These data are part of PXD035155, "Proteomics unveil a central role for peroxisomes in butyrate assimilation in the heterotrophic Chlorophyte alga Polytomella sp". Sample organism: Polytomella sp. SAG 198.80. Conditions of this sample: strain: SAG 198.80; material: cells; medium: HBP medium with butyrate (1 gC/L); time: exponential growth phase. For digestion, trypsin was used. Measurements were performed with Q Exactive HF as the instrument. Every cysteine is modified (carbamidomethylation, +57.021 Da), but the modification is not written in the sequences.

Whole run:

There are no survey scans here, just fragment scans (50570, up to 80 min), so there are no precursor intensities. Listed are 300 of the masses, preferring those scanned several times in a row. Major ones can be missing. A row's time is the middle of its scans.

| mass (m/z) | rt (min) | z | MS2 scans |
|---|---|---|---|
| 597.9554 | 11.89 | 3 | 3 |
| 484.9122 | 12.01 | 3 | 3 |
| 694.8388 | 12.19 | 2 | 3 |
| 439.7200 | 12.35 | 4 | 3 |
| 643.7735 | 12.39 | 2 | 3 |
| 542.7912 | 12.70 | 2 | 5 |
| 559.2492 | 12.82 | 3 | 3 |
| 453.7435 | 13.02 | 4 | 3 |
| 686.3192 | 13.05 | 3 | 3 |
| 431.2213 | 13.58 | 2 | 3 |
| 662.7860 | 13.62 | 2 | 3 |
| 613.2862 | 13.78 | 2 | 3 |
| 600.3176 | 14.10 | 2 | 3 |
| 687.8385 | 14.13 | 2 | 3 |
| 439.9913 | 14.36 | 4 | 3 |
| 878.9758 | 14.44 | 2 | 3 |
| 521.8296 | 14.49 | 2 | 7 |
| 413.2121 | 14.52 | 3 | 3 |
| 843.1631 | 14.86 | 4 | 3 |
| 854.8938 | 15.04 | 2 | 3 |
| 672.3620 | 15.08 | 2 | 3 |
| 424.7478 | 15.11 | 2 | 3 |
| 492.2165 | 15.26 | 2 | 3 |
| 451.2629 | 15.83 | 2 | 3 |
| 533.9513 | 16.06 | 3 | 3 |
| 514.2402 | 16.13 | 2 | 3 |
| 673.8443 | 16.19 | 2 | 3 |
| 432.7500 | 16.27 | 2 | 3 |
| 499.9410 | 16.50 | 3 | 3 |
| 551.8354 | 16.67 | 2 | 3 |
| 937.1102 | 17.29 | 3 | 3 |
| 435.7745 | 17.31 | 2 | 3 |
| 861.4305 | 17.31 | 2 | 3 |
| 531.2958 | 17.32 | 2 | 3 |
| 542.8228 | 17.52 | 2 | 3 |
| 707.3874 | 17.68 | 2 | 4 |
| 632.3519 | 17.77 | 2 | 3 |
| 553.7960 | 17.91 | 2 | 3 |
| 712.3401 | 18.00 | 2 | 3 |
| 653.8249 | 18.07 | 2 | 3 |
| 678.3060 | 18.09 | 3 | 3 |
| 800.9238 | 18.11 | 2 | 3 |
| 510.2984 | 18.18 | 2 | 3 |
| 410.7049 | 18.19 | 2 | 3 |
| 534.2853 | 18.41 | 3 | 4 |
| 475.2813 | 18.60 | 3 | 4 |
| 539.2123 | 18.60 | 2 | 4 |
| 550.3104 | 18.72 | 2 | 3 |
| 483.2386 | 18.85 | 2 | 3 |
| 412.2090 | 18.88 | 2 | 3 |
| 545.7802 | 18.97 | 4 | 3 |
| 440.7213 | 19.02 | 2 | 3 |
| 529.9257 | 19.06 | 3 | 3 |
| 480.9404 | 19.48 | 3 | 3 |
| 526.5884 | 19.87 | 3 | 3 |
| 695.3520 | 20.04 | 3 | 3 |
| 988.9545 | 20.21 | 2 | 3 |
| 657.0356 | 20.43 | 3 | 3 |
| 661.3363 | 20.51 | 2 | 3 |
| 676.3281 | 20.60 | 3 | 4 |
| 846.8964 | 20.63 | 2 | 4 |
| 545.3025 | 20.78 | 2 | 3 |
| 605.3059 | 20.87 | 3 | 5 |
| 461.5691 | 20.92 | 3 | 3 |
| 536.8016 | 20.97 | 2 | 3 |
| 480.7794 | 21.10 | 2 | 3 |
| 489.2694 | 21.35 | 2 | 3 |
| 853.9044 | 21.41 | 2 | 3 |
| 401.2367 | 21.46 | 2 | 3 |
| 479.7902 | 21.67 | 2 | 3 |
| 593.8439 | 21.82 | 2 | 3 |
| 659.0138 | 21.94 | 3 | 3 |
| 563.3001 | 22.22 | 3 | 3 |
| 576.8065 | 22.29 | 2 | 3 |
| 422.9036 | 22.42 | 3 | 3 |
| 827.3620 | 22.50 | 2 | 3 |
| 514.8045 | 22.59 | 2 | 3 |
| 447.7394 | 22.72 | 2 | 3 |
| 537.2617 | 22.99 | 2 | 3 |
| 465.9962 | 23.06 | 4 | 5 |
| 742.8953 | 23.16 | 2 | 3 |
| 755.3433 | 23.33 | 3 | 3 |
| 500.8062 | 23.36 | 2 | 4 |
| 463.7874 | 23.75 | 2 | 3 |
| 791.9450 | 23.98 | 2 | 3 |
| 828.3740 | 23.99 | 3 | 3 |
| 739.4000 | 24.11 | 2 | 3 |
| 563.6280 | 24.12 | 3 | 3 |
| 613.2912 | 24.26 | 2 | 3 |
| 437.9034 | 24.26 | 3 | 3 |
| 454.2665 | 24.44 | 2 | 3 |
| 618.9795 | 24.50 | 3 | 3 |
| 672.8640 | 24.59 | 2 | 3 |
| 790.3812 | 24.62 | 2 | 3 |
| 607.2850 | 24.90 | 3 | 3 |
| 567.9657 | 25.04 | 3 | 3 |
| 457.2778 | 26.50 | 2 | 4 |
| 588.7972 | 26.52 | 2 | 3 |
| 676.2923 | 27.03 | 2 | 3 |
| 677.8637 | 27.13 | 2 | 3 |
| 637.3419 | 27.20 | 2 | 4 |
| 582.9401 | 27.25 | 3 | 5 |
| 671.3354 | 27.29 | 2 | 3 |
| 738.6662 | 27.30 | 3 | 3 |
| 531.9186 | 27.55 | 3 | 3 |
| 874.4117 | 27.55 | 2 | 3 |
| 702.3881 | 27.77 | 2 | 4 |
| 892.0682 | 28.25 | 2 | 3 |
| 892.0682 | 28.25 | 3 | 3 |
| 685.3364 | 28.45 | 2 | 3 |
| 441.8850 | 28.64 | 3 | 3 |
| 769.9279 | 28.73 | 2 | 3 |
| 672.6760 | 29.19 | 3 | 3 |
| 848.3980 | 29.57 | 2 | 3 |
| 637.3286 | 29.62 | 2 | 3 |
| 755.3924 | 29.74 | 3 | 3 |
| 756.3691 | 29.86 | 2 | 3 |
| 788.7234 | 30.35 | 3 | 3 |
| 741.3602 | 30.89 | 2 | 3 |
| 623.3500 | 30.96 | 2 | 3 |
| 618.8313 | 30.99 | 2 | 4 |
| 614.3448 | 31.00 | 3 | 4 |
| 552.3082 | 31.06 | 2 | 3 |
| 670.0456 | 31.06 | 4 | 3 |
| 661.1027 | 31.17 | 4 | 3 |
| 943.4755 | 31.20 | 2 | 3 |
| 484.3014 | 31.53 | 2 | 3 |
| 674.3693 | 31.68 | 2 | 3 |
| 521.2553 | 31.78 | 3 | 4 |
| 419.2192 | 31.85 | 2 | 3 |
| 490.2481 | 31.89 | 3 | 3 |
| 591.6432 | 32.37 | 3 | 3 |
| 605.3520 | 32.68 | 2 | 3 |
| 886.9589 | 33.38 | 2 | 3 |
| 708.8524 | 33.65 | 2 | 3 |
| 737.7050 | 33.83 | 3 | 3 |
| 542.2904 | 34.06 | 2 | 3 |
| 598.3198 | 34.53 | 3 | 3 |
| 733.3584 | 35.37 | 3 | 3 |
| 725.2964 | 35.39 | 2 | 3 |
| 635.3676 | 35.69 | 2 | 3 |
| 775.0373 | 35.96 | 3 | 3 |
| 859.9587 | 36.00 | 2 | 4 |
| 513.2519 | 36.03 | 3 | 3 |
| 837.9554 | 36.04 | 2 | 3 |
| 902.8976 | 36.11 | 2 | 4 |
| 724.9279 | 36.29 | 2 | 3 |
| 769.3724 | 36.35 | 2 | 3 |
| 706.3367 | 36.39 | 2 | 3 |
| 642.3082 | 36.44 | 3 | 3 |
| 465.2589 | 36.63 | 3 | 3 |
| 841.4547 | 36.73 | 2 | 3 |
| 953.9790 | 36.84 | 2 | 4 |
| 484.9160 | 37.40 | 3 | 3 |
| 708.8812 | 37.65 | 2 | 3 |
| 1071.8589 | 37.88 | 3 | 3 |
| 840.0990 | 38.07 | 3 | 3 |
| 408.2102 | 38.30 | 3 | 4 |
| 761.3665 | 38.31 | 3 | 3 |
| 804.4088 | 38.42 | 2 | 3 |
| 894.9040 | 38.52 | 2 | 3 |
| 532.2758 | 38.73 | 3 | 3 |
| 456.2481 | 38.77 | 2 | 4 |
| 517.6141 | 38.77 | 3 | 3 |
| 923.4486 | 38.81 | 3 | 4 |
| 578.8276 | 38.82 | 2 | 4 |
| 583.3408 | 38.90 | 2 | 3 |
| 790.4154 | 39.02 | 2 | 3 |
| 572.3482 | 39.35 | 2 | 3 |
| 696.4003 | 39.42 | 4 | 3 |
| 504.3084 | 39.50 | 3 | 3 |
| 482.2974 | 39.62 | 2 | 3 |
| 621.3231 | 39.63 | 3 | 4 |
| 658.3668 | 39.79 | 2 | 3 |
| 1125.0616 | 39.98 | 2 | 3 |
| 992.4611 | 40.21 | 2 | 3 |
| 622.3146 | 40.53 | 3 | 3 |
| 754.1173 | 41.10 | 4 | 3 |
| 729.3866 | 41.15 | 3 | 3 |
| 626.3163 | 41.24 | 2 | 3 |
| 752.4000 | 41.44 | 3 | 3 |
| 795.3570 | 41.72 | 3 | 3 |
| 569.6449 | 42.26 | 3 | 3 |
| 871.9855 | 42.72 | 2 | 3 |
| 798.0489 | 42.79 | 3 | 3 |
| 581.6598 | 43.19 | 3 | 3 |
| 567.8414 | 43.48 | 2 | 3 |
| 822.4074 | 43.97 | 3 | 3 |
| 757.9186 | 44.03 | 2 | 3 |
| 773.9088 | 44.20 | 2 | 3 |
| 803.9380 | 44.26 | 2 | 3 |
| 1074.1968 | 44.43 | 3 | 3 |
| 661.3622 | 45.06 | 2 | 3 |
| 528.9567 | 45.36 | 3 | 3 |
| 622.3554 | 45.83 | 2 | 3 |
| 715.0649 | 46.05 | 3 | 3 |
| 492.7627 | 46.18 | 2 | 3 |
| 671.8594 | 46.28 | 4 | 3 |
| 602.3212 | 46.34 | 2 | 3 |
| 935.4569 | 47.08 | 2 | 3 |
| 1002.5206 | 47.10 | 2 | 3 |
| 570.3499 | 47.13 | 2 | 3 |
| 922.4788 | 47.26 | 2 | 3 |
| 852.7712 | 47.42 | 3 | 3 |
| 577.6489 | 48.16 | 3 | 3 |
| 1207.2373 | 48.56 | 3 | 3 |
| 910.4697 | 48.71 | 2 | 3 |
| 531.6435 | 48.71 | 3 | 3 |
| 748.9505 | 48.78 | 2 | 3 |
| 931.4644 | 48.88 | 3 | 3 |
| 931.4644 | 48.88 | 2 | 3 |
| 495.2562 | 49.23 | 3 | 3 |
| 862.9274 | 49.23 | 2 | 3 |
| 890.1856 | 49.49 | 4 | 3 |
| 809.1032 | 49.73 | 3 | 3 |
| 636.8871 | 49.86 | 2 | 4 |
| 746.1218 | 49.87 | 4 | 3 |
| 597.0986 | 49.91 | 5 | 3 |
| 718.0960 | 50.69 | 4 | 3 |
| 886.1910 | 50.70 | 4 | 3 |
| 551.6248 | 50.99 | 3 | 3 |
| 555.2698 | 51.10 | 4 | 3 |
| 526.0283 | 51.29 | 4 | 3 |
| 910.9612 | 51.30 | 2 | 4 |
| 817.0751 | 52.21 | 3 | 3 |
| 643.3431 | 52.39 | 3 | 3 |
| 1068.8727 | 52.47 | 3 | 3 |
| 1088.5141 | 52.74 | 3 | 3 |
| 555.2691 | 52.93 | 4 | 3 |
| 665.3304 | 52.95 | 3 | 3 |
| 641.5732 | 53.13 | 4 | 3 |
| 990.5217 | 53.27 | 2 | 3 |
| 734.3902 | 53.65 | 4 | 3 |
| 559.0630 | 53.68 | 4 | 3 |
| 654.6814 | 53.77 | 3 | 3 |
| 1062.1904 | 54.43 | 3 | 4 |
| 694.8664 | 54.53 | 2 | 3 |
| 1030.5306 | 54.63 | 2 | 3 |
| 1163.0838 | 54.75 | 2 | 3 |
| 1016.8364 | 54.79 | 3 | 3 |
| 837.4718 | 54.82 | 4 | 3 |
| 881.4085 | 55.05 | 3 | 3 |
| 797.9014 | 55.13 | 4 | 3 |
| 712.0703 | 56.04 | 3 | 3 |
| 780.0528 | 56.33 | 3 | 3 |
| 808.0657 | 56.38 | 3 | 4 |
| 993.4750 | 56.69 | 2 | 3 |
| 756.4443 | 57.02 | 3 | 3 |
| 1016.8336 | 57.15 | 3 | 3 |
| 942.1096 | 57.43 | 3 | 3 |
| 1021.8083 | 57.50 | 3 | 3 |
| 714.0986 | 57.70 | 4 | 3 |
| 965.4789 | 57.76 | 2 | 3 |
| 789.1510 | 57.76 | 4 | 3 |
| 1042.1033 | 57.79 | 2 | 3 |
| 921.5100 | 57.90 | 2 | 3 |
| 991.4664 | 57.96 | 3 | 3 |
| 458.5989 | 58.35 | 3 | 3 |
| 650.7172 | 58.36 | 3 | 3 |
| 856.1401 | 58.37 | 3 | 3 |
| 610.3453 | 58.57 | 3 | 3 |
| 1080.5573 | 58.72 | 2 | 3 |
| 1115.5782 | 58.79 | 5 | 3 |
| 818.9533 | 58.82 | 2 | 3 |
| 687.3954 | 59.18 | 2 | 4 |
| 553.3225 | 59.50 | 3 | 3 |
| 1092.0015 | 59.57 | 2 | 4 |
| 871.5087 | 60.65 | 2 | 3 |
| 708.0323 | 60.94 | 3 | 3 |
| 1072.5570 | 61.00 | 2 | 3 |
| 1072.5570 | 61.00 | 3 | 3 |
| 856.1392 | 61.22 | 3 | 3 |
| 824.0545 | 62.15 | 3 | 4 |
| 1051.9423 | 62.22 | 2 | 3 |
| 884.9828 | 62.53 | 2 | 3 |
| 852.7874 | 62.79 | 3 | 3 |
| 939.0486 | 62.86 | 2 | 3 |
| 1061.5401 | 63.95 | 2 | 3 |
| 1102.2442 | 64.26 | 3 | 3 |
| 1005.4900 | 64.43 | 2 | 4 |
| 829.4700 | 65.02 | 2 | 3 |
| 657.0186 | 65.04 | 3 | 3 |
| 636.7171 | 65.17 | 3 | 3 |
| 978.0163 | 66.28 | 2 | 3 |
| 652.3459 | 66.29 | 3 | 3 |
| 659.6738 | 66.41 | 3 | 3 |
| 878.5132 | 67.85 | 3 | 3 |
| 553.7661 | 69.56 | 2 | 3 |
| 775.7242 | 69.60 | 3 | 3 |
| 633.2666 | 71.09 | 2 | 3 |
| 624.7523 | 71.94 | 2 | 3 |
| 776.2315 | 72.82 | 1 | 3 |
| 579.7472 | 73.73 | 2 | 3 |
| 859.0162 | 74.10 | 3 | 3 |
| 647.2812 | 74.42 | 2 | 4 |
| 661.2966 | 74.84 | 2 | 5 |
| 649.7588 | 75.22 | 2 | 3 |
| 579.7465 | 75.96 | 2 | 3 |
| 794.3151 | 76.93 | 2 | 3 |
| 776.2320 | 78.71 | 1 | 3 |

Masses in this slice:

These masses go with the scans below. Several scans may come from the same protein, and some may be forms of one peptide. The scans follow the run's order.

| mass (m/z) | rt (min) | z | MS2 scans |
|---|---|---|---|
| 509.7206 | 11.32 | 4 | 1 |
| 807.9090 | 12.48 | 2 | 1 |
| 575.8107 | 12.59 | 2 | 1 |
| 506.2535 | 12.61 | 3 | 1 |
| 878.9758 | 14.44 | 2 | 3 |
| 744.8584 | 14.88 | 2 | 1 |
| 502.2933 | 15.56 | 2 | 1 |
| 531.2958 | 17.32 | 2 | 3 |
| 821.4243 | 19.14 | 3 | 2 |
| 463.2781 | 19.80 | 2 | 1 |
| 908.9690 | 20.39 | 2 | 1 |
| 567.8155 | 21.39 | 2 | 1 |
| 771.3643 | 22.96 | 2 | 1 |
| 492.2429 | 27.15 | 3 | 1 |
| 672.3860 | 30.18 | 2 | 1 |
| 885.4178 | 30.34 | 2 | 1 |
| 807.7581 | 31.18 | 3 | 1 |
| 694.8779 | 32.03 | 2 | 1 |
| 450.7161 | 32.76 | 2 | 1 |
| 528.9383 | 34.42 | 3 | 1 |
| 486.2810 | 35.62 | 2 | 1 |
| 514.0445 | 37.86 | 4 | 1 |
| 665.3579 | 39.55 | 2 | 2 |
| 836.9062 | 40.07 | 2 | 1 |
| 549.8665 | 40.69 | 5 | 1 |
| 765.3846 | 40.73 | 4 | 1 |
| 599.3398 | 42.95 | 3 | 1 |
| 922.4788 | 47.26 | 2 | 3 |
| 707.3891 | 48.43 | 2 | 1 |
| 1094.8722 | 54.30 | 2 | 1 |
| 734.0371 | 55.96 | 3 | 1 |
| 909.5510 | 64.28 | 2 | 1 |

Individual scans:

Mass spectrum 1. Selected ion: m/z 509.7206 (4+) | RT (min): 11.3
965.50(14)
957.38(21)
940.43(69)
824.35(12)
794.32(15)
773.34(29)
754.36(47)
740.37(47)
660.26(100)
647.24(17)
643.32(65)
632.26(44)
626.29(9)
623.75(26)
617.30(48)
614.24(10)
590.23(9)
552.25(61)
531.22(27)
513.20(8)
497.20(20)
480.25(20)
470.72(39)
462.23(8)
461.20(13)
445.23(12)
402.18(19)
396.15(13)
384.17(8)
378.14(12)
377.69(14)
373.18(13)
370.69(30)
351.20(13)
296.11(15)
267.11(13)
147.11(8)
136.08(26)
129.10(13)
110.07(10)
Likeliest peptide: YTHEEICYGEHHEGFK
How sure: confident, 99%
Identified fragments: 147.11 -> y1, 351.20 -> y3, 480.25 -> y4, 617.30 -> y5, 754.36 -> y6, 377.69 -> y6²⁺, 940.43 -> y8, 470.72 -> y8²⁺, 552.25 -> y9²⁺, 632.26 -> y10²⁺, 402.18 -> b3, 531.22 -> b4, 660.26 -> b5, 773.34 -> b6, 129.10 -> y1-H2O, 462.23 -> y4-H2O, 623.75 -> y10-NH3²⁺, 384.17 -> b3-H2O, 513.20 -> b4-H2O, 267.11 -> HE internal, 378.14 -> HEE-H2O internal, 396.15 -> HEE internal, 497.20 -> THEE internal, 110.07 -> imm(H), 136.08 -> imm(Y)

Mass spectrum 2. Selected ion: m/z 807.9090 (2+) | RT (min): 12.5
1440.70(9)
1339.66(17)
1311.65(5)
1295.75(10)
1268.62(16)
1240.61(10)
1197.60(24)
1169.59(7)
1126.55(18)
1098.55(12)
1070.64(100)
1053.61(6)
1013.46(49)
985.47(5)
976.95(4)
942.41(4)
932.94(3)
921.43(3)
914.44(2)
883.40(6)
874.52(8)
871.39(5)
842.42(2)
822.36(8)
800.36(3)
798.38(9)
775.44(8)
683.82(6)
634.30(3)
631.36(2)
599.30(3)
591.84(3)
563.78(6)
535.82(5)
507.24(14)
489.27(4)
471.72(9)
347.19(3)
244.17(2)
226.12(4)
Likeliest peptide: RQQEEEAAAIAAAEK
How sure: confident, 99%
Identified fragments: 347.19 -> y3, 489.27 -> y5, 800.36 -> b6, 871.39 -> b7, 471.72 -> b8²⁺, 1013.46 -> b9, 507.24 -> b9²⁺, 1126.55 -> b10, 563.78 -> b10²⁺, 1197.60 -> b11, 599.30 -> b11²⁺, 1268.62 -> b12, 1339.66 -> b13, 1440.70 -> y14-H2O, 985.47 -> a9, 1098.55 -> a10, 1169.59 -> a11

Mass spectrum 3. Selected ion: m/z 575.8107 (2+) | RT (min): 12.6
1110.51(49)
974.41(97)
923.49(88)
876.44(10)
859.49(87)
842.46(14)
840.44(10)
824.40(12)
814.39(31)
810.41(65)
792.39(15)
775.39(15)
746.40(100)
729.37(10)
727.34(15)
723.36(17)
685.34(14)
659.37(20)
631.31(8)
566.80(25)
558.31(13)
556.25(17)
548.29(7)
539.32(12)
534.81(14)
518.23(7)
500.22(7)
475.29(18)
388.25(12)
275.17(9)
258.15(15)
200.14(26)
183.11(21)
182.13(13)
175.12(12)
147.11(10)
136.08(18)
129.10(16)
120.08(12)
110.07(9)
Likeliest peptide: QVLSM(ox)TSLQK
How sure: confident, 99%
Identified fragments: 147.11 -> y1, 275.17 -> y2, 388.25 -> y3, 475.29 -> y4, 723.36 -> y6, 810.41 -> y7, 923.49 -> y8, 876.44 -> b8, 129.10 -> y1-H2O, 258.15 -> y2-NH3, 659.37 -> y6-CH4SO, 746.40 -> y7-CH4SO, 792.39 -> y7-H2O, 859.49 -> y8-CH4SO, 200.14 -> a2, 566.80 -> p-H2O²⁺

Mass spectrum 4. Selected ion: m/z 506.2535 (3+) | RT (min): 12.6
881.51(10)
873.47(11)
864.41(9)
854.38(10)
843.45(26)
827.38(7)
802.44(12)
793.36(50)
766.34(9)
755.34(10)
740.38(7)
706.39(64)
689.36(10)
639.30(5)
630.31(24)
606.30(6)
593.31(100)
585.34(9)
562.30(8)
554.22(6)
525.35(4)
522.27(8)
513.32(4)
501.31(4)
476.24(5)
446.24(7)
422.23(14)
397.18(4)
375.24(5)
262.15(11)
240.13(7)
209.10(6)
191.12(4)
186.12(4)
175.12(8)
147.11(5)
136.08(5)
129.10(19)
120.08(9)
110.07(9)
Likeliest peptide: EKSEAEHLSMLSR
How sure: confident, 99%
Identified fragments: 175.12 -> y1, 262.15 -> y2, 375.24 -> y3, 593.31 -> y5, 706.39 -> y6, 843.45 -> y7, 422.23 -> y7²⁺, 522.27 -> y9²⁺, 630.31 -> y11²⁺, 689.36 -> y6-NH3, 240.13 -> b2-H2O, 397.18 -> b7-H2O²⁺, 110.07 -> imm(H)

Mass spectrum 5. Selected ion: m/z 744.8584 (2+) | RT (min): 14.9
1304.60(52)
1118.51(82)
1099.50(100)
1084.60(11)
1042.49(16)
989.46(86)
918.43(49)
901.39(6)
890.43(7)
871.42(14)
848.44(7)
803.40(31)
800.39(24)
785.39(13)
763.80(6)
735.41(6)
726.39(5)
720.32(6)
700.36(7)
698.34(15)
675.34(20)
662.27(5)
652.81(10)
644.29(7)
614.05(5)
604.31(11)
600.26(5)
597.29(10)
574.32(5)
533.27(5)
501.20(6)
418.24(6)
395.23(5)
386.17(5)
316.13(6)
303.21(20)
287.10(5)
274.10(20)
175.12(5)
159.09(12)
Likeliest peptide: ALWEADQAADDKR
How sure: confident, 99%
Identified fragments: 175.12 -> y1, 303.21 -> y2, 418.24 -> y3, 533.27 -> y4, 604.31 -> y5, 675.34 -> y6, 803.40 -> y7, 918.43 -> y8, 989.46 -> y9, 1118.51 -> y10, 1304.60 -> y11, 652.81 -> y11²⁺, 785.39 -> y7-H2O, 901.39 -> y8-NH3, 644.29 -> y11-NH3²⁺, 316.13 -> WE internal, 386.17 -> ADQA internal, 159.09 -> imm(W)

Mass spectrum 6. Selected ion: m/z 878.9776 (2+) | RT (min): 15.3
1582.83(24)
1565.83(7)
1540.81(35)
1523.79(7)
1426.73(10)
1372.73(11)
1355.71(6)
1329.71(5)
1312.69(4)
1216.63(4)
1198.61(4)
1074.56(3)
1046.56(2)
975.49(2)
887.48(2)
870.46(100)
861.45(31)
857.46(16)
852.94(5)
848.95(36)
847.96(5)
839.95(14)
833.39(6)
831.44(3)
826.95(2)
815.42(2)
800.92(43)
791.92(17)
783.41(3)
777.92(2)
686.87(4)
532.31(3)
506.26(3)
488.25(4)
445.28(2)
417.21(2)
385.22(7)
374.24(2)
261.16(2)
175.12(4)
Likeliest peptide: no reliable match

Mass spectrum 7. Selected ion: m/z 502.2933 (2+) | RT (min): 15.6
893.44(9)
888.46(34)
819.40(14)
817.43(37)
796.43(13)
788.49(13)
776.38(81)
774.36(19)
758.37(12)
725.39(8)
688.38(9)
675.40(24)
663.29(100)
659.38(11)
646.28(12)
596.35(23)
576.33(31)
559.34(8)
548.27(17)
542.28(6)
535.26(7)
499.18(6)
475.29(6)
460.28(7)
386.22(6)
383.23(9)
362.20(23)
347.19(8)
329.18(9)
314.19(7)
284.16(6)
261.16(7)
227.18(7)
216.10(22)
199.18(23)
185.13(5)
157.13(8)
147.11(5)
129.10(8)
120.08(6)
Likeliest peptide: TNLVTITNK
How sure: confident, 99%
Identified fragments: 147.11 -> y1, 261.16 -> y2, 362.20 -> y3, 475.29 -> y4, 576.33 -> y5, 675.40 -> y6, 788.49 -> y7, 216.10 -> b2, 329.18 -> b3, 129.10 -> y1-H2O

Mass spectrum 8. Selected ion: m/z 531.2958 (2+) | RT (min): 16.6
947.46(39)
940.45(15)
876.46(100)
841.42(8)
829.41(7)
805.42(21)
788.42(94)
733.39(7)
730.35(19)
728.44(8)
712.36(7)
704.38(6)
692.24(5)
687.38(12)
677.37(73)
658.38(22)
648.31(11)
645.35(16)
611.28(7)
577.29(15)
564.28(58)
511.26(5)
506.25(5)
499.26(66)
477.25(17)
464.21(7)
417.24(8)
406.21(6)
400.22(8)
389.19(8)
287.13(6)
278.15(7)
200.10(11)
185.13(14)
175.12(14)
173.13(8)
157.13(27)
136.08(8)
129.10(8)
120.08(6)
Likeliest peptide: AIAQLSAQMK via the M+1 peak
How sure: confident, 99%
Identified fragments: 278.15 -> y2, 406.21 -> y3, 477.25 -> y4, 564.28 -> y5, 677.37 -> y6, 805.42 -> y7, 876.46 -> y8, 185.13 -> b2, 129.10 -> y1-H2O, 389.19 -> y3-NH3, 157.13 -> a2, 200.10 -> AQ internal, 287.13 -> SAQ internal, 400.22 -> AQLS internal

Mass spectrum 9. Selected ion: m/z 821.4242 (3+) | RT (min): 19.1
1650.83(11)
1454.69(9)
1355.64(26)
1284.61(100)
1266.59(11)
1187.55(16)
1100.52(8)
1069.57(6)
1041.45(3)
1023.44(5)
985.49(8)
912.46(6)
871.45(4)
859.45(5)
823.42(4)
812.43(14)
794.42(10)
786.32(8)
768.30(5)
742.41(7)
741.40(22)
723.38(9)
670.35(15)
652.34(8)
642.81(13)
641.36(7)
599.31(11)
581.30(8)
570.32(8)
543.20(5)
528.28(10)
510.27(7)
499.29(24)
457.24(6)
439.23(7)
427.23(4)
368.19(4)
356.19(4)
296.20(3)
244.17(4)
Likeliest peptide: AAAATAAAAAAPVVAPSDNETAAPSAPK
How sure: confident, 99%
Identified fragments: 244.17 -> y2, 499.29 -> y5, 570.32 -> y6, 641.36 -> y7, 742.41 -> y8, 871.45 -> y9, 985.49 -> y10, 1100.52 -> y11, 1187.55 -> y12, 1284.61 -> y13, 642.81 -> y13²⁺, 1355.64 -> y14, 1650.83 -> y17, 457.24 -> b6, 528.28 -> b7, 599.31 -> b8, 670.35 -> b9, 741.40 -> b10, 812.43 -> b11, 1266.59 -> y13-H2O, 368.19 -> b5-H2O, 439.23 -> b6-H2O, 510.27 -> b7-H2O, 581.30 -> b8-H2O, 652.34 -> b9-H2O, 723.38 -> b10-H2O, 794.42 -> b11-H2O, 296.20 -> PVV internal, 543.20 -> PSDNE internal

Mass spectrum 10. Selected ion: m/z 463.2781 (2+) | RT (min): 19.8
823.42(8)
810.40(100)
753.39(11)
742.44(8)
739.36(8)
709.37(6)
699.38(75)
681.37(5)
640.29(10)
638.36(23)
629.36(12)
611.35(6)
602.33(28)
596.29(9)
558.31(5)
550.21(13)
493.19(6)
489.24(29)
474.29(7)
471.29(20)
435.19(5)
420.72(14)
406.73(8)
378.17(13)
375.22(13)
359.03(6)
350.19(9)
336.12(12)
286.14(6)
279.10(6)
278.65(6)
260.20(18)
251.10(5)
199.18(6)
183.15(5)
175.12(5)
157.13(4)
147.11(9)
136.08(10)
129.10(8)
Likeliest peptide: LLPLQADR
How sure: fairly confident, 95%
Identified fragments: 175.12 -> y1, 489.24 -> y4, 602.33 -> y5, 699.38 -> y6, 350.19 -> y6²⁺, 681.37 -> y6-H2O, 199.18 -> a2

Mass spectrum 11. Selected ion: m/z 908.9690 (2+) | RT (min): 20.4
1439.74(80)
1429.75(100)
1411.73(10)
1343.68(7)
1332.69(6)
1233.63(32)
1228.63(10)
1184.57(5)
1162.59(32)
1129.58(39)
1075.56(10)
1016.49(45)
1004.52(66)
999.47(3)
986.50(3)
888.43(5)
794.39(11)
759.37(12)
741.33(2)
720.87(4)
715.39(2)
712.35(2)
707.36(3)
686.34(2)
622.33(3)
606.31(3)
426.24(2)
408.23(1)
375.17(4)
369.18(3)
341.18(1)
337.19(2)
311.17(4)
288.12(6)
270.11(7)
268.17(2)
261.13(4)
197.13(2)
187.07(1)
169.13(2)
Likeliest peptide: GETVPVASAPISTGTSDVK via the M+1 peak
How sure: confident, 99%
Identified fragments: 606.31 -> y6, 707.36 -> y7, 794.39 -> y8, 1004.52 -> y10, 1075.56 -> y11, 1162.59 -> y12, 1233.63 -> y13, 1332.69 -> y14, 1429.75 -> y15, 715.39 -> y15²⁺, 187.07 -> b2, 288.12 -> b3, 1411.73 -> y15-H2O, 270.11 -> b3-H2O, 369.18 -> b4-H2O, 169.13 -> VP-CO internal, 197.13 -> VP internal, 268.17 -> PVA internal, 426.24 -> PVASA internal

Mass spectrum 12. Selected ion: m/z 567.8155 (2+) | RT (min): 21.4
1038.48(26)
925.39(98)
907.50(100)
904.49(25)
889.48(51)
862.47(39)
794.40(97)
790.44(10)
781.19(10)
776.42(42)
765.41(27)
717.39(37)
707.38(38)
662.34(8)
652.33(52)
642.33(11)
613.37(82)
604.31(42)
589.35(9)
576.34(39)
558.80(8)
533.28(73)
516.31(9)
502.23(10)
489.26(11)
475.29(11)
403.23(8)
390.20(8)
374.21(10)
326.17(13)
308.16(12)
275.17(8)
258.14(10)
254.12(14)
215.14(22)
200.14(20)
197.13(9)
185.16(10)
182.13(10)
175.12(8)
Relative to scan 3, the neutral mass is about 15.99 Da lighter. Shared peaks include scan 3's y2 and y4. Shifted by that mass: that scan's y6 to 707.38, y7 to 794.40, y8 to 907.50.
Likeliest peptide: QVLSMTSLQK
How sure: confident, 99%
Identified fragments: 275.17 -> y2, 475.29 -> y4, 576.34 -> y5, 707.38 -> y6, 794.40 -> y7, 907.50 -> y8, 258.14 -> y2-NH3, 889.48 -> y8-H2O, 642.33 -> b6-H2O, 200.14 -> a2, 558.80 -> p-H2O²⁺

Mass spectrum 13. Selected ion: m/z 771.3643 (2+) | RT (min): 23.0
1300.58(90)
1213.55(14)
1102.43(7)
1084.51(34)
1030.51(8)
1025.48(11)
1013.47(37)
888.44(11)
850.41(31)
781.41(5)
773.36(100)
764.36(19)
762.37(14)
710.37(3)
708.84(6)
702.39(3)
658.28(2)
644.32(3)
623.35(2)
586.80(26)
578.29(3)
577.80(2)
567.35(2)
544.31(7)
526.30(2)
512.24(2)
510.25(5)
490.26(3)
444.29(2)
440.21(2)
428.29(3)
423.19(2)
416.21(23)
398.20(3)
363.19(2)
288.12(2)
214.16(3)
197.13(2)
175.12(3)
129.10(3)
Likeliest peptide: QLSEAYSCLSVER
How sure: confident, 99%
Identified fragments: 175.12 -> y1, 490.26 -> y4, 850.41 -> y7, 1013.47 -> y8, 1084.51 -> y9, 1213.55 -> y10, 1300.58 -> y11, 440.21 -> b4-H2O, 214.16 -> a2, 762.37 -> p-H2O²⁺, 288.12 -> SEA internal

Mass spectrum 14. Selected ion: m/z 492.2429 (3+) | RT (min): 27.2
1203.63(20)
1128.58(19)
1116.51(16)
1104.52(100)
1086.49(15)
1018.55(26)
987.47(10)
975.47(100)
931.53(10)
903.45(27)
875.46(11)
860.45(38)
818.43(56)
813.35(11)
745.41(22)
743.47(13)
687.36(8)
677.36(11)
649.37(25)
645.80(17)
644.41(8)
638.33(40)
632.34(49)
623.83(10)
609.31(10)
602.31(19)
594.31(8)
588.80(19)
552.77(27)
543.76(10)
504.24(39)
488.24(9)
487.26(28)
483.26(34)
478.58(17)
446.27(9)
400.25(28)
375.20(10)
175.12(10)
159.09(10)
Likeliest peptide: LAWEDDLKEAER
How sure: confident, 99%
Identified fragments: 175.12 -> y1, 375.20 -> y3, 504.24 -> y4, 632.34 -> y5, 745.41 -> y6, 860.45 -> y7, 975.47 -> y8, 488.24 -> y8²⁺, 1104.52 -> y9, 552.77 -> y9²⁺, 645.80 -> y10²⁺, 1086.49 -> y9-H2O, 543.76 -> y9-H2O²⁺, 159.09 -> imm(W)

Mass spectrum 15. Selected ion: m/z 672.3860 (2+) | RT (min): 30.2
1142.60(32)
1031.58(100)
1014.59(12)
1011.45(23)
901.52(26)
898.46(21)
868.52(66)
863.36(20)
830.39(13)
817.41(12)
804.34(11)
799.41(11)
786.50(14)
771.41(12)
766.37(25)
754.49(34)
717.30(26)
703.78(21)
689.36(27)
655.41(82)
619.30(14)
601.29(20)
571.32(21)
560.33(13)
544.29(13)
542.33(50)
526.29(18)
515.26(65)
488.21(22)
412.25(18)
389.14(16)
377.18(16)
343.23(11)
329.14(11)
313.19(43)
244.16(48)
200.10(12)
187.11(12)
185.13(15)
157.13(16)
Likeliest peptide: IAQYNVLAQVPK
How sure: confident, 99%
Identified fragments: 244.16 -> y2, 343.23 -> y3, 542.33 -> y5, 655.41 -> y6, 754.49 -> y7, 868.52 -> y8, 1031.58 -> y9, 185.13 -> b2, 313.19 -> b3, 689.36 -> b6, 157.13 -> a2, 200.10 -> AQ internal, 377.18 -> YNV internal, 412.25 -> VLAQ internal

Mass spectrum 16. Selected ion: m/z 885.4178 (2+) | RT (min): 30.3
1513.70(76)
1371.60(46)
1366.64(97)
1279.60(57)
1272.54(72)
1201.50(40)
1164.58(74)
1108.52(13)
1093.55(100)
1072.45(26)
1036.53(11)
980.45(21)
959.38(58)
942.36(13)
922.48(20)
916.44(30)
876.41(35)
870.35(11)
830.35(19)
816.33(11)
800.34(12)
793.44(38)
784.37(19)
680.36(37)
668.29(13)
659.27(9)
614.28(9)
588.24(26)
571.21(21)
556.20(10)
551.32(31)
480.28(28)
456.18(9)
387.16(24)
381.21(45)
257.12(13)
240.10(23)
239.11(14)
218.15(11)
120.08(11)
Likeliest peptide: QQFSDAGNELEAVYAK
How sure: confident, 99%
Identified fragments: 218.15 -> y2, 381.21 -> y3, 480.28 -> y4, 551.32 -> y5, 680.36 -> y6, 793.44 -> y7, 922.48 -> y8, 1036.53 -> y9, 1093.55 -> y10, 1164.58 -> y11, 1279.60 -> y12, 1366.64 -> y13, 1513.70 -> y14, 257.12 -> b2, 239.11 -> b2-H2O, 240.10 -> b2-NH3, 387.16 -> b3-NH3, 588.24 -> b5-H2O, 659.27 -> b6-H2O, 830.35 -> b8-H2O, 959.38 -> b9-H2O, 1201.50 -> b11-H2O, 1272.54 -> b12-H2O, 1371.60 -> b13-H2O, 876.41 -> p-H2O²⁺, 120.08 -> imm(F)

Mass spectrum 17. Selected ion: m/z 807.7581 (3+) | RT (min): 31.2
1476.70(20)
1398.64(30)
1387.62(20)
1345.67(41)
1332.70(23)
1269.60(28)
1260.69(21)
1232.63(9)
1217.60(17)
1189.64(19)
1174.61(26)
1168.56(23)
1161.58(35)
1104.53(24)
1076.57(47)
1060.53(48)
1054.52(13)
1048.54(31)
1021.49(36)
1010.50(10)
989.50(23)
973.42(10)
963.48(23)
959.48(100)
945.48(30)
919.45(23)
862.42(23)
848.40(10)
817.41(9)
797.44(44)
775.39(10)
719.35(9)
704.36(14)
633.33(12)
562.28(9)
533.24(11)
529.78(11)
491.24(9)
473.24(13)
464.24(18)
Likeliest peptide: RLSEFQTTILATTPSAAAASGAEK
How sure: confident, 99%
Identified fragments: 491.24 -> y5, 562.28 -> y6, 704.36 -> y8, 775.39 -> y9, 862.42 -> y10, 959.48 -> y11, 1060.53 -> y12, 1161.58 -> y13, 1232.63 -> y14, 1345.67 -> y15, 633.33 -> b5, 963.48 -> b8, 1076.57 -> b9, 1189.64 -> b10, 1260.69 -> b11, 473.24 -> y5-H2O, 945.48 -> b8-H2O, 529.78 -> b9-H2O²⁺

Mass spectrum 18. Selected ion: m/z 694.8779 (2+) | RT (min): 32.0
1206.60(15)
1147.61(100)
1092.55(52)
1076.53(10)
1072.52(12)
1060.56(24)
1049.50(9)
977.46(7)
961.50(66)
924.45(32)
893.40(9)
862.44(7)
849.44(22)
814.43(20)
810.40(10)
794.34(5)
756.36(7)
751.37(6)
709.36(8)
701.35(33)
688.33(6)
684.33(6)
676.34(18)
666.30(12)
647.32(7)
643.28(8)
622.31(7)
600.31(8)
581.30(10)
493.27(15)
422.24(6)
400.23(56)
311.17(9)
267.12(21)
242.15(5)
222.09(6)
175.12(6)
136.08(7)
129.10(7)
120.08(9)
Likeliest peptide: IQSVFISVDPQR
How sure: confident, 99%
Identified fragments: 175.12 -> y1, 400.23 -> y3, 701.35 -> y6, 814.43 -> y7, 961.50 -> y8, 1060.56 -> y9, 1147.61 -> y10, 242.15 -> b2, 684.33 -> y6-NH3, 311.17 -> b3-H2O, 120.08 -> imm(F)

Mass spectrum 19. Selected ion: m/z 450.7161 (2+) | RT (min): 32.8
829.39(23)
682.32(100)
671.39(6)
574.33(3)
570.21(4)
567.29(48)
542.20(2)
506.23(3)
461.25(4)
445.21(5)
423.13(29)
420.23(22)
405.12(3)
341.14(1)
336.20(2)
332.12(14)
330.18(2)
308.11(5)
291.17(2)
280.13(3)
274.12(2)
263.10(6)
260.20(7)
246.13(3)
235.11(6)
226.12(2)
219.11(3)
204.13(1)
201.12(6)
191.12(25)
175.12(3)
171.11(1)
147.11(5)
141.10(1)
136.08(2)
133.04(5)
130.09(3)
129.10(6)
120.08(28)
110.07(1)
Likeliest peptide: AFDFCLK
How sure: confident, 99%
Identified fragments: 147.11 -> y1, 260.20 -> y2, 420.23 -> y3, 567.29 -> y4, 682.32 -> y5, 829.39 -> y6, 219.11 -> b2, 129.10 -> y1-H2O, 130.09 -> y1-NH3, 191.12 -> a2, 235.11 -> FD-CO internal, 246.13 -> CL-CO internal, 263.10 -> FD internal, 274.12 -> CL internal, 308.11 -> FC internal, 423.13 -> DFC internal, 120.08 -> imm(F), 133.04 -> imm(C(cam))

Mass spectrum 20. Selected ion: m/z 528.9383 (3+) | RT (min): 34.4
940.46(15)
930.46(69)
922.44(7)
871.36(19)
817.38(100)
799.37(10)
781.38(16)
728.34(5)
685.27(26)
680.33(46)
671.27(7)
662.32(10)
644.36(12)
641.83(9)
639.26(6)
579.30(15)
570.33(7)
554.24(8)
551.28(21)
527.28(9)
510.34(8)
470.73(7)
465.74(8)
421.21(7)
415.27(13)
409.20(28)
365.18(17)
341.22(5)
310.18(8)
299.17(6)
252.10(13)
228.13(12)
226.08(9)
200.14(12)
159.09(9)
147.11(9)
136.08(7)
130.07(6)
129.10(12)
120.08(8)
Likeliest peptide: ENALNILHETMTAK
How sure: fairly confident, 90%
Identified fragments: 147.11 -> y1, 551.28 -> y5, 680.33 -> y6, 817.38 -> y7, 409.20 -> y7²⁺, 930.46 -> y8, 465.74 -> y8²⁺, 579.30 -> y10²⁺, 129.10 -> y1-H2O, 200.14 -> y2-H2O, 662.32 -> y6-H2O, 799.37 -> y7-H2O, 226.08 -> b2-H2O, 228.13 -> LN internal, 299.17 -> NAL internal, 341.22 -> LNI internal

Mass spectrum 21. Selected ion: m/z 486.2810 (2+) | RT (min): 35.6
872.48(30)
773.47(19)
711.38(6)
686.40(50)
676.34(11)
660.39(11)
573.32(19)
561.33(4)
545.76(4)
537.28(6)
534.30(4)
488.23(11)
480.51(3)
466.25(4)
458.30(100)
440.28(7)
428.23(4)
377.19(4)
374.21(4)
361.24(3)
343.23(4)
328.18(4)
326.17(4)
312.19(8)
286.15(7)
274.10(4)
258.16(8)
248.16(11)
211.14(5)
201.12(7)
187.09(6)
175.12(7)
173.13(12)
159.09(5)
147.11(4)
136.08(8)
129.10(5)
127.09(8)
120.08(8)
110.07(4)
Likeliest peptide: VWLDPLTK
How sure: confident, 99%
Identified fragments: 147.11 -> y1, 248.16 -> y2, 361.24 -> y3, 458.30 -> y4, 573.32 -> y5, 686.40 -> y6, 872.48 -> y7, 286.15 -> b2, 129.10 -> y1-H2O, 343.23 -> y3-H2O, 440.28 -> y4-H2O, 428.23 -> y7-NH3²⁺, 258.16 -> a2, 211.14 -> PL internal, 312.19 -> PLT internal, 326.17 -> LDP internal, 159.09 -> imm(W)

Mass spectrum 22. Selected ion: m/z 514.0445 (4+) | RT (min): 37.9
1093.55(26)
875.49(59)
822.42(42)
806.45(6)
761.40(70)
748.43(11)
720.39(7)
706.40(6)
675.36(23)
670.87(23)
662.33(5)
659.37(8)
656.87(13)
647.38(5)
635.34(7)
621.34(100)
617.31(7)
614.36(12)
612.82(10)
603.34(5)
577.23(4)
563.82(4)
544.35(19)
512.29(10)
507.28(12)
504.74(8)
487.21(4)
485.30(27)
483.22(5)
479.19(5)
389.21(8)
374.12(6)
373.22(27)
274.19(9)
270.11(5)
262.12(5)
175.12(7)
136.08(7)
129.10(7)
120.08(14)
Likeliest peptide: TRYTLLQHLDVVQLPTR
How sure: confident, 99%
Identified fragments: 175.12 -> y1, 373.22 -> y3, 614.36 -> y5, 635.34 -> b5, 748.43 -> b6, 507.28 -> b8²⁺, 563.82 -> b9²⁺, 621.34 -> b10²⁺, 670.87 -> b11²⁺, 512.29 -> y9-NH3²⁺, 612.82 -> b10-NH3²⁺, 136.08 -> imm(Y)

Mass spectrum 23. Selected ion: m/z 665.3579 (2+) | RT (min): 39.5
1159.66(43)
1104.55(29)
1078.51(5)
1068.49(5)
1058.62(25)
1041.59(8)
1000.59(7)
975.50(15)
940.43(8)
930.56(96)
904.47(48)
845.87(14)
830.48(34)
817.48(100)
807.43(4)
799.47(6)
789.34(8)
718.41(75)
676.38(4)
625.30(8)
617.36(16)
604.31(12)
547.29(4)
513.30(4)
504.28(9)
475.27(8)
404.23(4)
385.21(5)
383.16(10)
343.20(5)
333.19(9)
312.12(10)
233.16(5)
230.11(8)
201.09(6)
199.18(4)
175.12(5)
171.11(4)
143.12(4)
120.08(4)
Likeliest peptide: EAEAVLIEAAWK
How sure: fairly confident, 90%
Identified fragments: 333.19 -> y2, 404.23 -> y3, 475.27 -> y4, 604.31 -> y5, 830.48 -> y7, 1000.59 -> y9, 201.09 -> b2, 312.12 -> b3-H2O, 383.16 -> b4-H2O

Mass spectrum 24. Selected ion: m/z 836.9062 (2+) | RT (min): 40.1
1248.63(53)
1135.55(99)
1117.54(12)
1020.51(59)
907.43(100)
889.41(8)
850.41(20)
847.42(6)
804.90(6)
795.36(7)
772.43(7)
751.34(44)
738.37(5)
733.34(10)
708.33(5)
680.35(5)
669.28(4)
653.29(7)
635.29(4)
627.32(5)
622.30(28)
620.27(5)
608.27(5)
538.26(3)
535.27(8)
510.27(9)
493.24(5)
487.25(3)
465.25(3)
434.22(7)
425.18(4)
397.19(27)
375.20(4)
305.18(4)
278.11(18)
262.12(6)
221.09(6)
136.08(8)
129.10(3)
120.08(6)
Likeliest peptide: YGGFLDLGVESTEASK
How sure: confident, 99%
Identified fragments: 305.18 -> y3, 434.22 -> y4, 535.27 -> y5, 622.30 -> y6, 751.34 -> y7, 850.41 -> y8, 907.43 -> y9, 1020.51 -> y10, 1135.55 -> y11, 1248.63 -> y12, 221.09 -> b2, 278.11 -> b3, 425.18 -> b4, 538.26 -> b5, 653.29 -> b6, 129.10 -> y1-H2O, 733.34 -> y7-H2O, 889.41 -> y9-H2O, 1117.54 -> y11-H2O, 635.29 -> b6-H2O, 397.19 -> a4, 510.27 -> a5, 262.12 -> GGF internal, 375.20 -> GGFL internal, 120.08 -> imm(F), 136.08 -> imm(Y)

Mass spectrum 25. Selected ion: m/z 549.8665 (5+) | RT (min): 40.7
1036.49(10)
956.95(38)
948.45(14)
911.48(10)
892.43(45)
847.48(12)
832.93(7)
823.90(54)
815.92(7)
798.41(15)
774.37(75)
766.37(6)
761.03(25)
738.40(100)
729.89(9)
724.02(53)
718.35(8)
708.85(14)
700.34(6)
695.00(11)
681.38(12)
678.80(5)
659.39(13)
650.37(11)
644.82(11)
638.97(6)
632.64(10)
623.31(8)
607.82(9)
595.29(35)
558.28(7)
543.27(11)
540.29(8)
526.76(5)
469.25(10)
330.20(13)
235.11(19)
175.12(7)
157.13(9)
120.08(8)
Likeliest peptide: ALDFESGIEHVMQVHDYDGASLRR
How sure: confident, 99%
Identified fragments: 175.12 -> y1, 659.39 -> y6, 330.20 -> y6²⁺, 469.25 -> y8²⁺, 526.76 -> y9²⁺, 595.29 -> y10²⁺, 644.82 -> y11²⁺, 708.85 -> y12²⁺, 774.37 -> y13²⁺, 823.90 -> y14²⁺, 892.43 -> y15²⁺, 956.95 -> y16²⁺, 695.00 -> y18³⁺, 724.02 -> y19³⁺, 700.34 -> y12-NH3²⁺, 948.45 -> y16-NH3²⁺, 157.13 -> a2, 120.08 -> imm(F)

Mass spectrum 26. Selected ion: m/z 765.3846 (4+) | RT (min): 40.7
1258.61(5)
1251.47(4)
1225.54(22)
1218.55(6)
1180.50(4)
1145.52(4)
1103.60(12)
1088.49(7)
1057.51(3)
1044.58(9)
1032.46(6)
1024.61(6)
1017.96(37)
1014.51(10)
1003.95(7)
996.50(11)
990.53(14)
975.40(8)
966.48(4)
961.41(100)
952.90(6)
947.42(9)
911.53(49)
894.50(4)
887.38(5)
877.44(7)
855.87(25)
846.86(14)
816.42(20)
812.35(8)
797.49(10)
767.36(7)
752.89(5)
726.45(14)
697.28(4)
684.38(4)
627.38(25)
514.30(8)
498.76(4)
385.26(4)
Likeliest peptide: unknown

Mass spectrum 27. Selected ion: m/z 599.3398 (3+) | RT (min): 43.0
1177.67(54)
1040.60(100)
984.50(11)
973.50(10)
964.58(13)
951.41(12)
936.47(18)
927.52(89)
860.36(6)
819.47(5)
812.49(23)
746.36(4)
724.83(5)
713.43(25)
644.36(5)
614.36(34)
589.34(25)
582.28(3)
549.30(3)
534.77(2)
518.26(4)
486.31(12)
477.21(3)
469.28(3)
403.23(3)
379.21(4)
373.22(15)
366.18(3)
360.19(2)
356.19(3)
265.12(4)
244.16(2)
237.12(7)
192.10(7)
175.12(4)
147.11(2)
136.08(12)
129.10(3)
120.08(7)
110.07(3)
Compared with scan 22, the neutral mass is about 257.15 Da lighter. Recurring here: that scan's y1, y3 and y5.
Likeliest peptide: YTLLQHLDVVQLPTR
How sure: confident, 99%
Identified fragments: 175.12 -> y1, 373.22 -> y3, 486.31 -> y4, 614.36 -> y5, 713.43 -> y6, 812.49 -> y7, 927.52 -> y8, 1040.60 -> y9, 1177.67 -> y10, 589.34 -> y10²⁺, 265.12 -> b2, 984.50 -> b8, 356.19 -> y3-NH3, 469.28 -> y4-NH3, 644.36 -> y11-H2O²⁺, 360.19 -> b3-H2O, 237.12 -> a2, 366.18 -> HLD internal, 379.21 -> LQH internal, 110.07 -> imm(H), 136.08 -> imm(Y)

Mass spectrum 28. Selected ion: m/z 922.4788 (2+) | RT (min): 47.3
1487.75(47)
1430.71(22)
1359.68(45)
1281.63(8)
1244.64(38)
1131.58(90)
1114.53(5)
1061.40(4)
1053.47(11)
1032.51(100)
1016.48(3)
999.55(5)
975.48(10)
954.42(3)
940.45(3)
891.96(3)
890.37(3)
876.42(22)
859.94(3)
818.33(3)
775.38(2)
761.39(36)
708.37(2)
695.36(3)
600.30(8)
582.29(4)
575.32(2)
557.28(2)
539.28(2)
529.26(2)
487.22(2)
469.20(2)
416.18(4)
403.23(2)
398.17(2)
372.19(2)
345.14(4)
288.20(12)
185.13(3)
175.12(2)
Likeliest peptide: IAATGADIVGVDWATDLR
How sure: confident, 99%
Identified fragments: 175.12 -> y1, 288.20 -> y2, 403.23 -> y3, 575.32 -> y5, 761.39 -> y6, 876.42 -> y7, 975.48 -> y8, 1032.51 -> y9, 1131.58 -> y10, 1359.68 -> y12, 1430.71 -> y13, 1487.75 -> y14, 185.13 -> b2, 600.30 -> b7, 557.28 -> y10-H2O²⁺, 582.29 -> b7-H2O, 695.36 -> b8-H2O, 345.14 -> TGAD internal

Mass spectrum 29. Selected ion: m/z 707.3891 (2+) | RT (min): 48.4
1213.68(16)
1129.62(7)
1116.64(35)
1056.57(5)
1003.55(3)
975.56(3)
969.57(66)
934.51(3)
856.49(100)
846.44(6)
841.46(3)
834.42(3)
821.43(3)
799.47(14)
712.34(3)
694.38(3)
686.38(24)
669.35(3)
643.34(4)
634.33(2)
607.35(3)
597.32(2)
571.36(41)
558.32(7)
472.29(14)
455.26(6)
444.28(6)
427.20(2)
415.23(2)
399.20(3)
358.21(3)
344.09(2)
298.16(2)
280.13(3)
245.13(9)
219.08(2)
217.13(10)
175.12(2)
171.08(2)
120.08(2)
Likeliest peptide: EAPFLGLDVPSIR
How sure: confident, 99%
Identified fragments: 175.12 -> y1, 472.29 -> y4, 571.36 -> y5, 686.38 -> y6, 799.47 -> y7, 856.49 -> y8, 969.57 -> y9, 1116.64 -> y10, 1213.68 -> y11, 607.35 -> y11²⁺, 455.26 -> y4-NH3, 669.35 -> y6-NH3, 280.13 -> b3-H2O, 427.20 -> b4-H2O, 217.13 -> PF-CO internal, 245.13 -> PF internal, 358.21 -> PFL internal, 415.23 -> PFLG internal, 643.34 -> PFLGLD internal, 120.08 -> imm(F)

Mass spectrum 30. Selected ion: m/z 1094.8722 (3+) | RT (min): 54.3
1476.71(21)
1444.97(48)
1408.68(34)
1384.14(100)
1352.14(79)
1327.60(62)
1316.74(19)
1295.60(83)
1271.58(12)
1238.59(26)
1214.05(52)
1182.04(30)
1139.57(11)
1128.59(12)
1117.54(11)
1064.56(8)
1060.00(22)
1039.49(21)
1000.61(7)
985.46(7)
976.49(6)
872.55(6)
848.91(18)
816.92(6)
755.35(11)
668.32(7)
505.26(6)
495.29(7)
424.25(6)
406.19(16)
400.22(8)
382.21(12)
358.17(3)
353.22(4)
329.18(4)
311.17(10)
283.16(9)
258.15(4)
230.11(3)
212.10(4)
Likeliest peptide: AASVAILNIEDLEEDARPEDLM(ox)LSYVSGDK via the M+3 peak
How sure: fairly confident, 90%
Identified fragments: 406.19 -> y4, 505.26 -> y5, 668.32 -> y6, 755.35 -> y7, 848.91 -> y15²⁺, 1214.05 -> y21²⁺, 1327.60 -> y23²⁺, 1384.14 -> y24²⁺, 230.11 -> b3, 329.18 -> b4, 400.22 -> b5, 1064.56 -> y10-CH4SO, 816.92 -> y15-CH4SO²⁺, 1182.04 -> y21-CH4SO²⁺, 1295.60 -> y23-CH4SO²⁺, 212.10 -> b3-H2O, 311.17 -> b4-H2O, 382.21 -> b5-H2O, 495.29 -> b6-H2O, 258.15 -> ASV internal

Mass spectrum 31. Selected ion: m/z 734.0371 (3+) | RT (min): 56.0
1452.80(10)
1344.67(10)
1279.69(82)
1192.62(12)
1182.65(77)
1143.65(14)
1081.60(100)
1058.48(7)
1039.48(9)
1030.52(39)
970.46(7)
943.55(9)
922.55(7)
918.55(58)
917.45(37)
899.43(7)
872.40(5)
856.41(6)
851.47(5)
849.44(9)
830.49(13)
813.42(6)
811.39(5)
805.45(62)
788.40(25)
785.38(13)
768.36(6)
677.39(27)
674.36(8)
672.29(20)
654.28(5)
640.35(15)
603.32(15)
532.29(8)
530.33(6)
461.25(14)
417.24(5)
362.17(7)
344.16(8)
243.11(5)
Likeliest peptide: NQTAEQIANSLLENAAAWQK
How sure: confident, 99%
Identified fragments: 461.25 -> y3, 532.29 -> y4, 603.32 -> y5, 674.36 -> y6, 788.40 -> y7, 917.45 -> y8, 1030.52 -> y9, 1344.67 -> y12, 243.11 -> b2, 344.16 -> b3, 672.29 -> b6, 785.38 -> b7, 856.41 -> b8, 970.46 -> b9, 899.43 -> y8-H2O, 654.28 -> b6-H2O, 768.36 -> b7-NH3, 1039.48 -> b10-H2O
Another precursor seems to contribute: SVPTYIQFILER, 2+, precursor 733.40. Ions: 417.24 -> y3, 530.33 -> y4, 677.39 -> y5, 805.45 -> y6, 1081.60 -> y8, 1182.65 -> y9, 1279.69 -> y10

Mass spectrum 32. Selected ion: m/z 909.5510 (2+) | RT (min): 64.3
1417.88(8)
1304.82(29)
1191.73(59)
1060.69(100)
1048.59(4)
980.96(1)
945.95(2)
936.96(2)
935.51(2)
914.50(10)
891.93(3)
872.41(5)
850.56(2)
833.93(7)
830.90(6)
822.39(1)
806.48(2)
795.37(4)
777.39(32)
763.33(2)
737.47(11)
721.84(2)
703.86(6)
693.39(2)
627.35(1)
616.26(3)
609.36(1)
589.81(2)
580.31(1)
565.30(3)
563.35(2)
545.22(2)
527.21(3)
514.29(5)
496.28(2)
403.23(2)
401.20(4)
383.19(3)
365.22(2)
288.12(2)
Likeliest peptide: ADTILIMPIIPAAPLLR
How sure: fairly confident, 90%
Identified fragments: 737.47 -> y7, 850.56 -> y8, 1060.69 -> y10, 1191.73 -> y11, 1304.82 -> y12, 288.12 -> b3, 401.20 -> b4, 514.29 -> b5, 383.19 -> b4-H2O, 496.28 -> b5-H2O, 609.36 -> b6-H2O, 563.35 -> PIIPAA internal

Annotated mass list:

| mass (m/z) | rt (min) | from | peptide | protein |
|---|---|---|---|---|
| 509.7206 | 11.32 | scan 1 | YTHEEICYGEHHEGFK | Uncharacterized protein (A0A7S0YB30) |
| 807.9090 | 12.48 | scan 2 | RQQEEEAAAIAAAEK | PCI domain-containing protein (A0A7S0YIT4) |
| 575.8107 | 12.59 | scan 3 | QVLSM(ox)TSLQK | PCI domain-containing protein (A0A7S0YIT4) |
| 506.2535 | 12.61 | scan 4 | EKSEAEHLSMLSR | PCI domain-containing protein (A0A7S0YIT4) |
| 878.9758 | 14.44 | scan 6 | unlabelled | - |
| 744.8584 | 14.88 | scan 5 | ALWEADQAADDKR | PCI domain-containing protein (A0A7S0YIT4) |
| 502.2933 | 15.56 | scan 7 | TNLVTITNK | PCI domain-containing protein (A0A7S0YIT4) |
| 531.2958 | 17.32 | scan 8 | AIAQLSAQMK via the M+1 peak | PCI domain-containing protein (A0A7S0YIT4) |
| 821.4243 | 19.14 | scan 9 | AAAATAAAAAAPVVAPSDNETAAPSAPK | PCI domain-containing protein (A0A7S0YIT4) |
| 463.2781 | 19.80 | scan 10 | LLPLQADR | PCI domain-containing protein (A0A7S0YIT4) |
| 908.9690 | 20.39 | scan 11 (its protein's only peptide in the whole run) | GETVPVASAPISTGTSDVK via the M+1 peak | ZN622/Rei1/Reh1 zinc finger C2H2-type domain-containing protein (A0A7S0UW75) (rests on one peptide) |
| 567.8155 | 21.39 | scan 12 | QVLSMTSLQK | PCI domain-containing protein (A0A7S0YIT4) |
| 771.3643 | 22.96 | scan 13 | QLSEAYSCLSVER | PCI domain-containing protein (A0A7S0YIT4) |
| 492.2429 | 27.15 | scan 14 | LAWEDDLKEAER | PCI domain-containing protein (A0A7S0YIT4) |
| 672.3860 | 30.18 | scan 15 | IAQYNVLAQVPK | PCI domain-containing protein (A0A7S0YIT4) |
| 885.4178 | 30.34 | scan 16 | QQFSDAGNELEAVYAK | PCI domain-containing protein (A0A7S0YIT4) |
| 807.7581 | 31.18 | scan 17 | RLSEFQTTILATTPSAAAASGAEK | PCI domain-containing protein (A0A7S0YIT4) |
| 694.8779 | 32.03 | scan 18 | IQSVFISVDPQR | Thioredoxin domain-containing protein (A0A7S0UJQ5) |
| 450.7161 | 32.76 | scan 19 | AFDFCLK | PCI domain-containing protein (A0A7S0YIT4) |
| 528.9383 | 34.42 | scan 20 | ENALNILHETMTAK | PCI domain-containing protein (A0A7S0YIT4) |
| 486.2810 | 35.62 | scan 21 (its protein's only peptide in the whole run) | VWLDPLTK | ZN622/Rei1/Reh1 zinc finger C2H2-type domain-containing protein (A0A7S0UW75) (rests on one peptide) |
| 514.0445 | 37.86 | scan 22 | TRYTLLQHLDVVQLPTR | CRAL-TRIO domain-containing protein (A0A7S0VKZ0) |
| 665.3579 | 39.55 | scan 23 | EAEAVLIEAAWK | PCI domain-containing protein (A0A7S0YIT4) |
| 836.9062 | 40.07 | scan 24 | YGGFLDLGVESTEASK | CRAL-TRIO domain-containing protein (A0A7S0VKZ0) |
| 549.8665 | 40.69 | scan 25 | ALDFESGIEHVMQVHDYDGASLRR | CRAL-TRIO domain-containing protein (A0A7S0VKZ0) |
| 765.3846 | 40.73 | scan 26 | unlabelled | - |
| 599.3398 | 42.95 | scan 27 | YTLLQHLDVVQLPTR | CRAL-TRIO domain-containing protein (A0A7S0VKZ0) |
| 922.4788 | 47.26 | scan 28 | IAATGADIVGVDWATDLR | Uroporphyrinogen decarboxylase (A0A7S0VNL8) |
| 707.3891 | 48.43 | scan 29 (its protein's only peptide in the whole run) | EAPFLGLDVPSIR | Protein kinase domain-containing protein (A0A7S0VEY4) (rests on one peptide) |
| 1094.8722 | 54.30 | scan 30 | AASVAILNIEDLEEDARPEDLM(ox)LSYVSGDK via the M+3 peak | PCI domain-containing protein (A0A7S0YIT4) |
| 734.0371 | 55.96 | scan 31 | NQTAEQIANSLLENAAAWQK | Thioredoxin domain-containing protein (A0A7S0UJQ5) |
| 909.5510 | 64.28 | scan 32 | ADTILIMPIIPAAPLLR | Uncharacterized protein (A0A7S0VIL0) |

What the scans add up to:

- Scans 2, 3, 4, 5, 7, 8, 9, 10, 12, 13, 14, 15, 16, 17, 19, 20, 23 and 30: 17 peptides of PCI domain-containing protein (PPAR00522_LOCUS13665, A0A7S0YIT4, Polytomella parva). These scans cover residues 31-44, 115-144, 189-195, 211-219, 394-403, 405-416, 482-494, 537-552, 559-582, 600-612, 676-685, 735-746, 754-766, 769-788 and 880-922 of its 993 residues.
- Scans 11 and 21: 2 peptides of ZN622/Rei1/Reh1 zinc finger C2H2-type domain-containing protein (PPAR00522_LOCUS10025, A0A7S0UW75, Polytomella parva). These scans cover residues 68-75 and 115-133 of its 500 residues.
- Scans 18 and 31: 2 peptides of Thioredoxin domain-containing protein (PPAR00522_LOCUS1046, A0A7S0UJQ5, Polytomella parva). These scans cover residues 160-171 and 243-262 of its 278 residues.
- Scans 22, 24, 25 and 27: 4 peptides of CRAL-TRIO domain-containing protein (PPAR00522_LOCUS21386, A0A7S0VKZ0, Polytomella parva). These scans cover residues 164-187 and 249-281 of its 421 residues.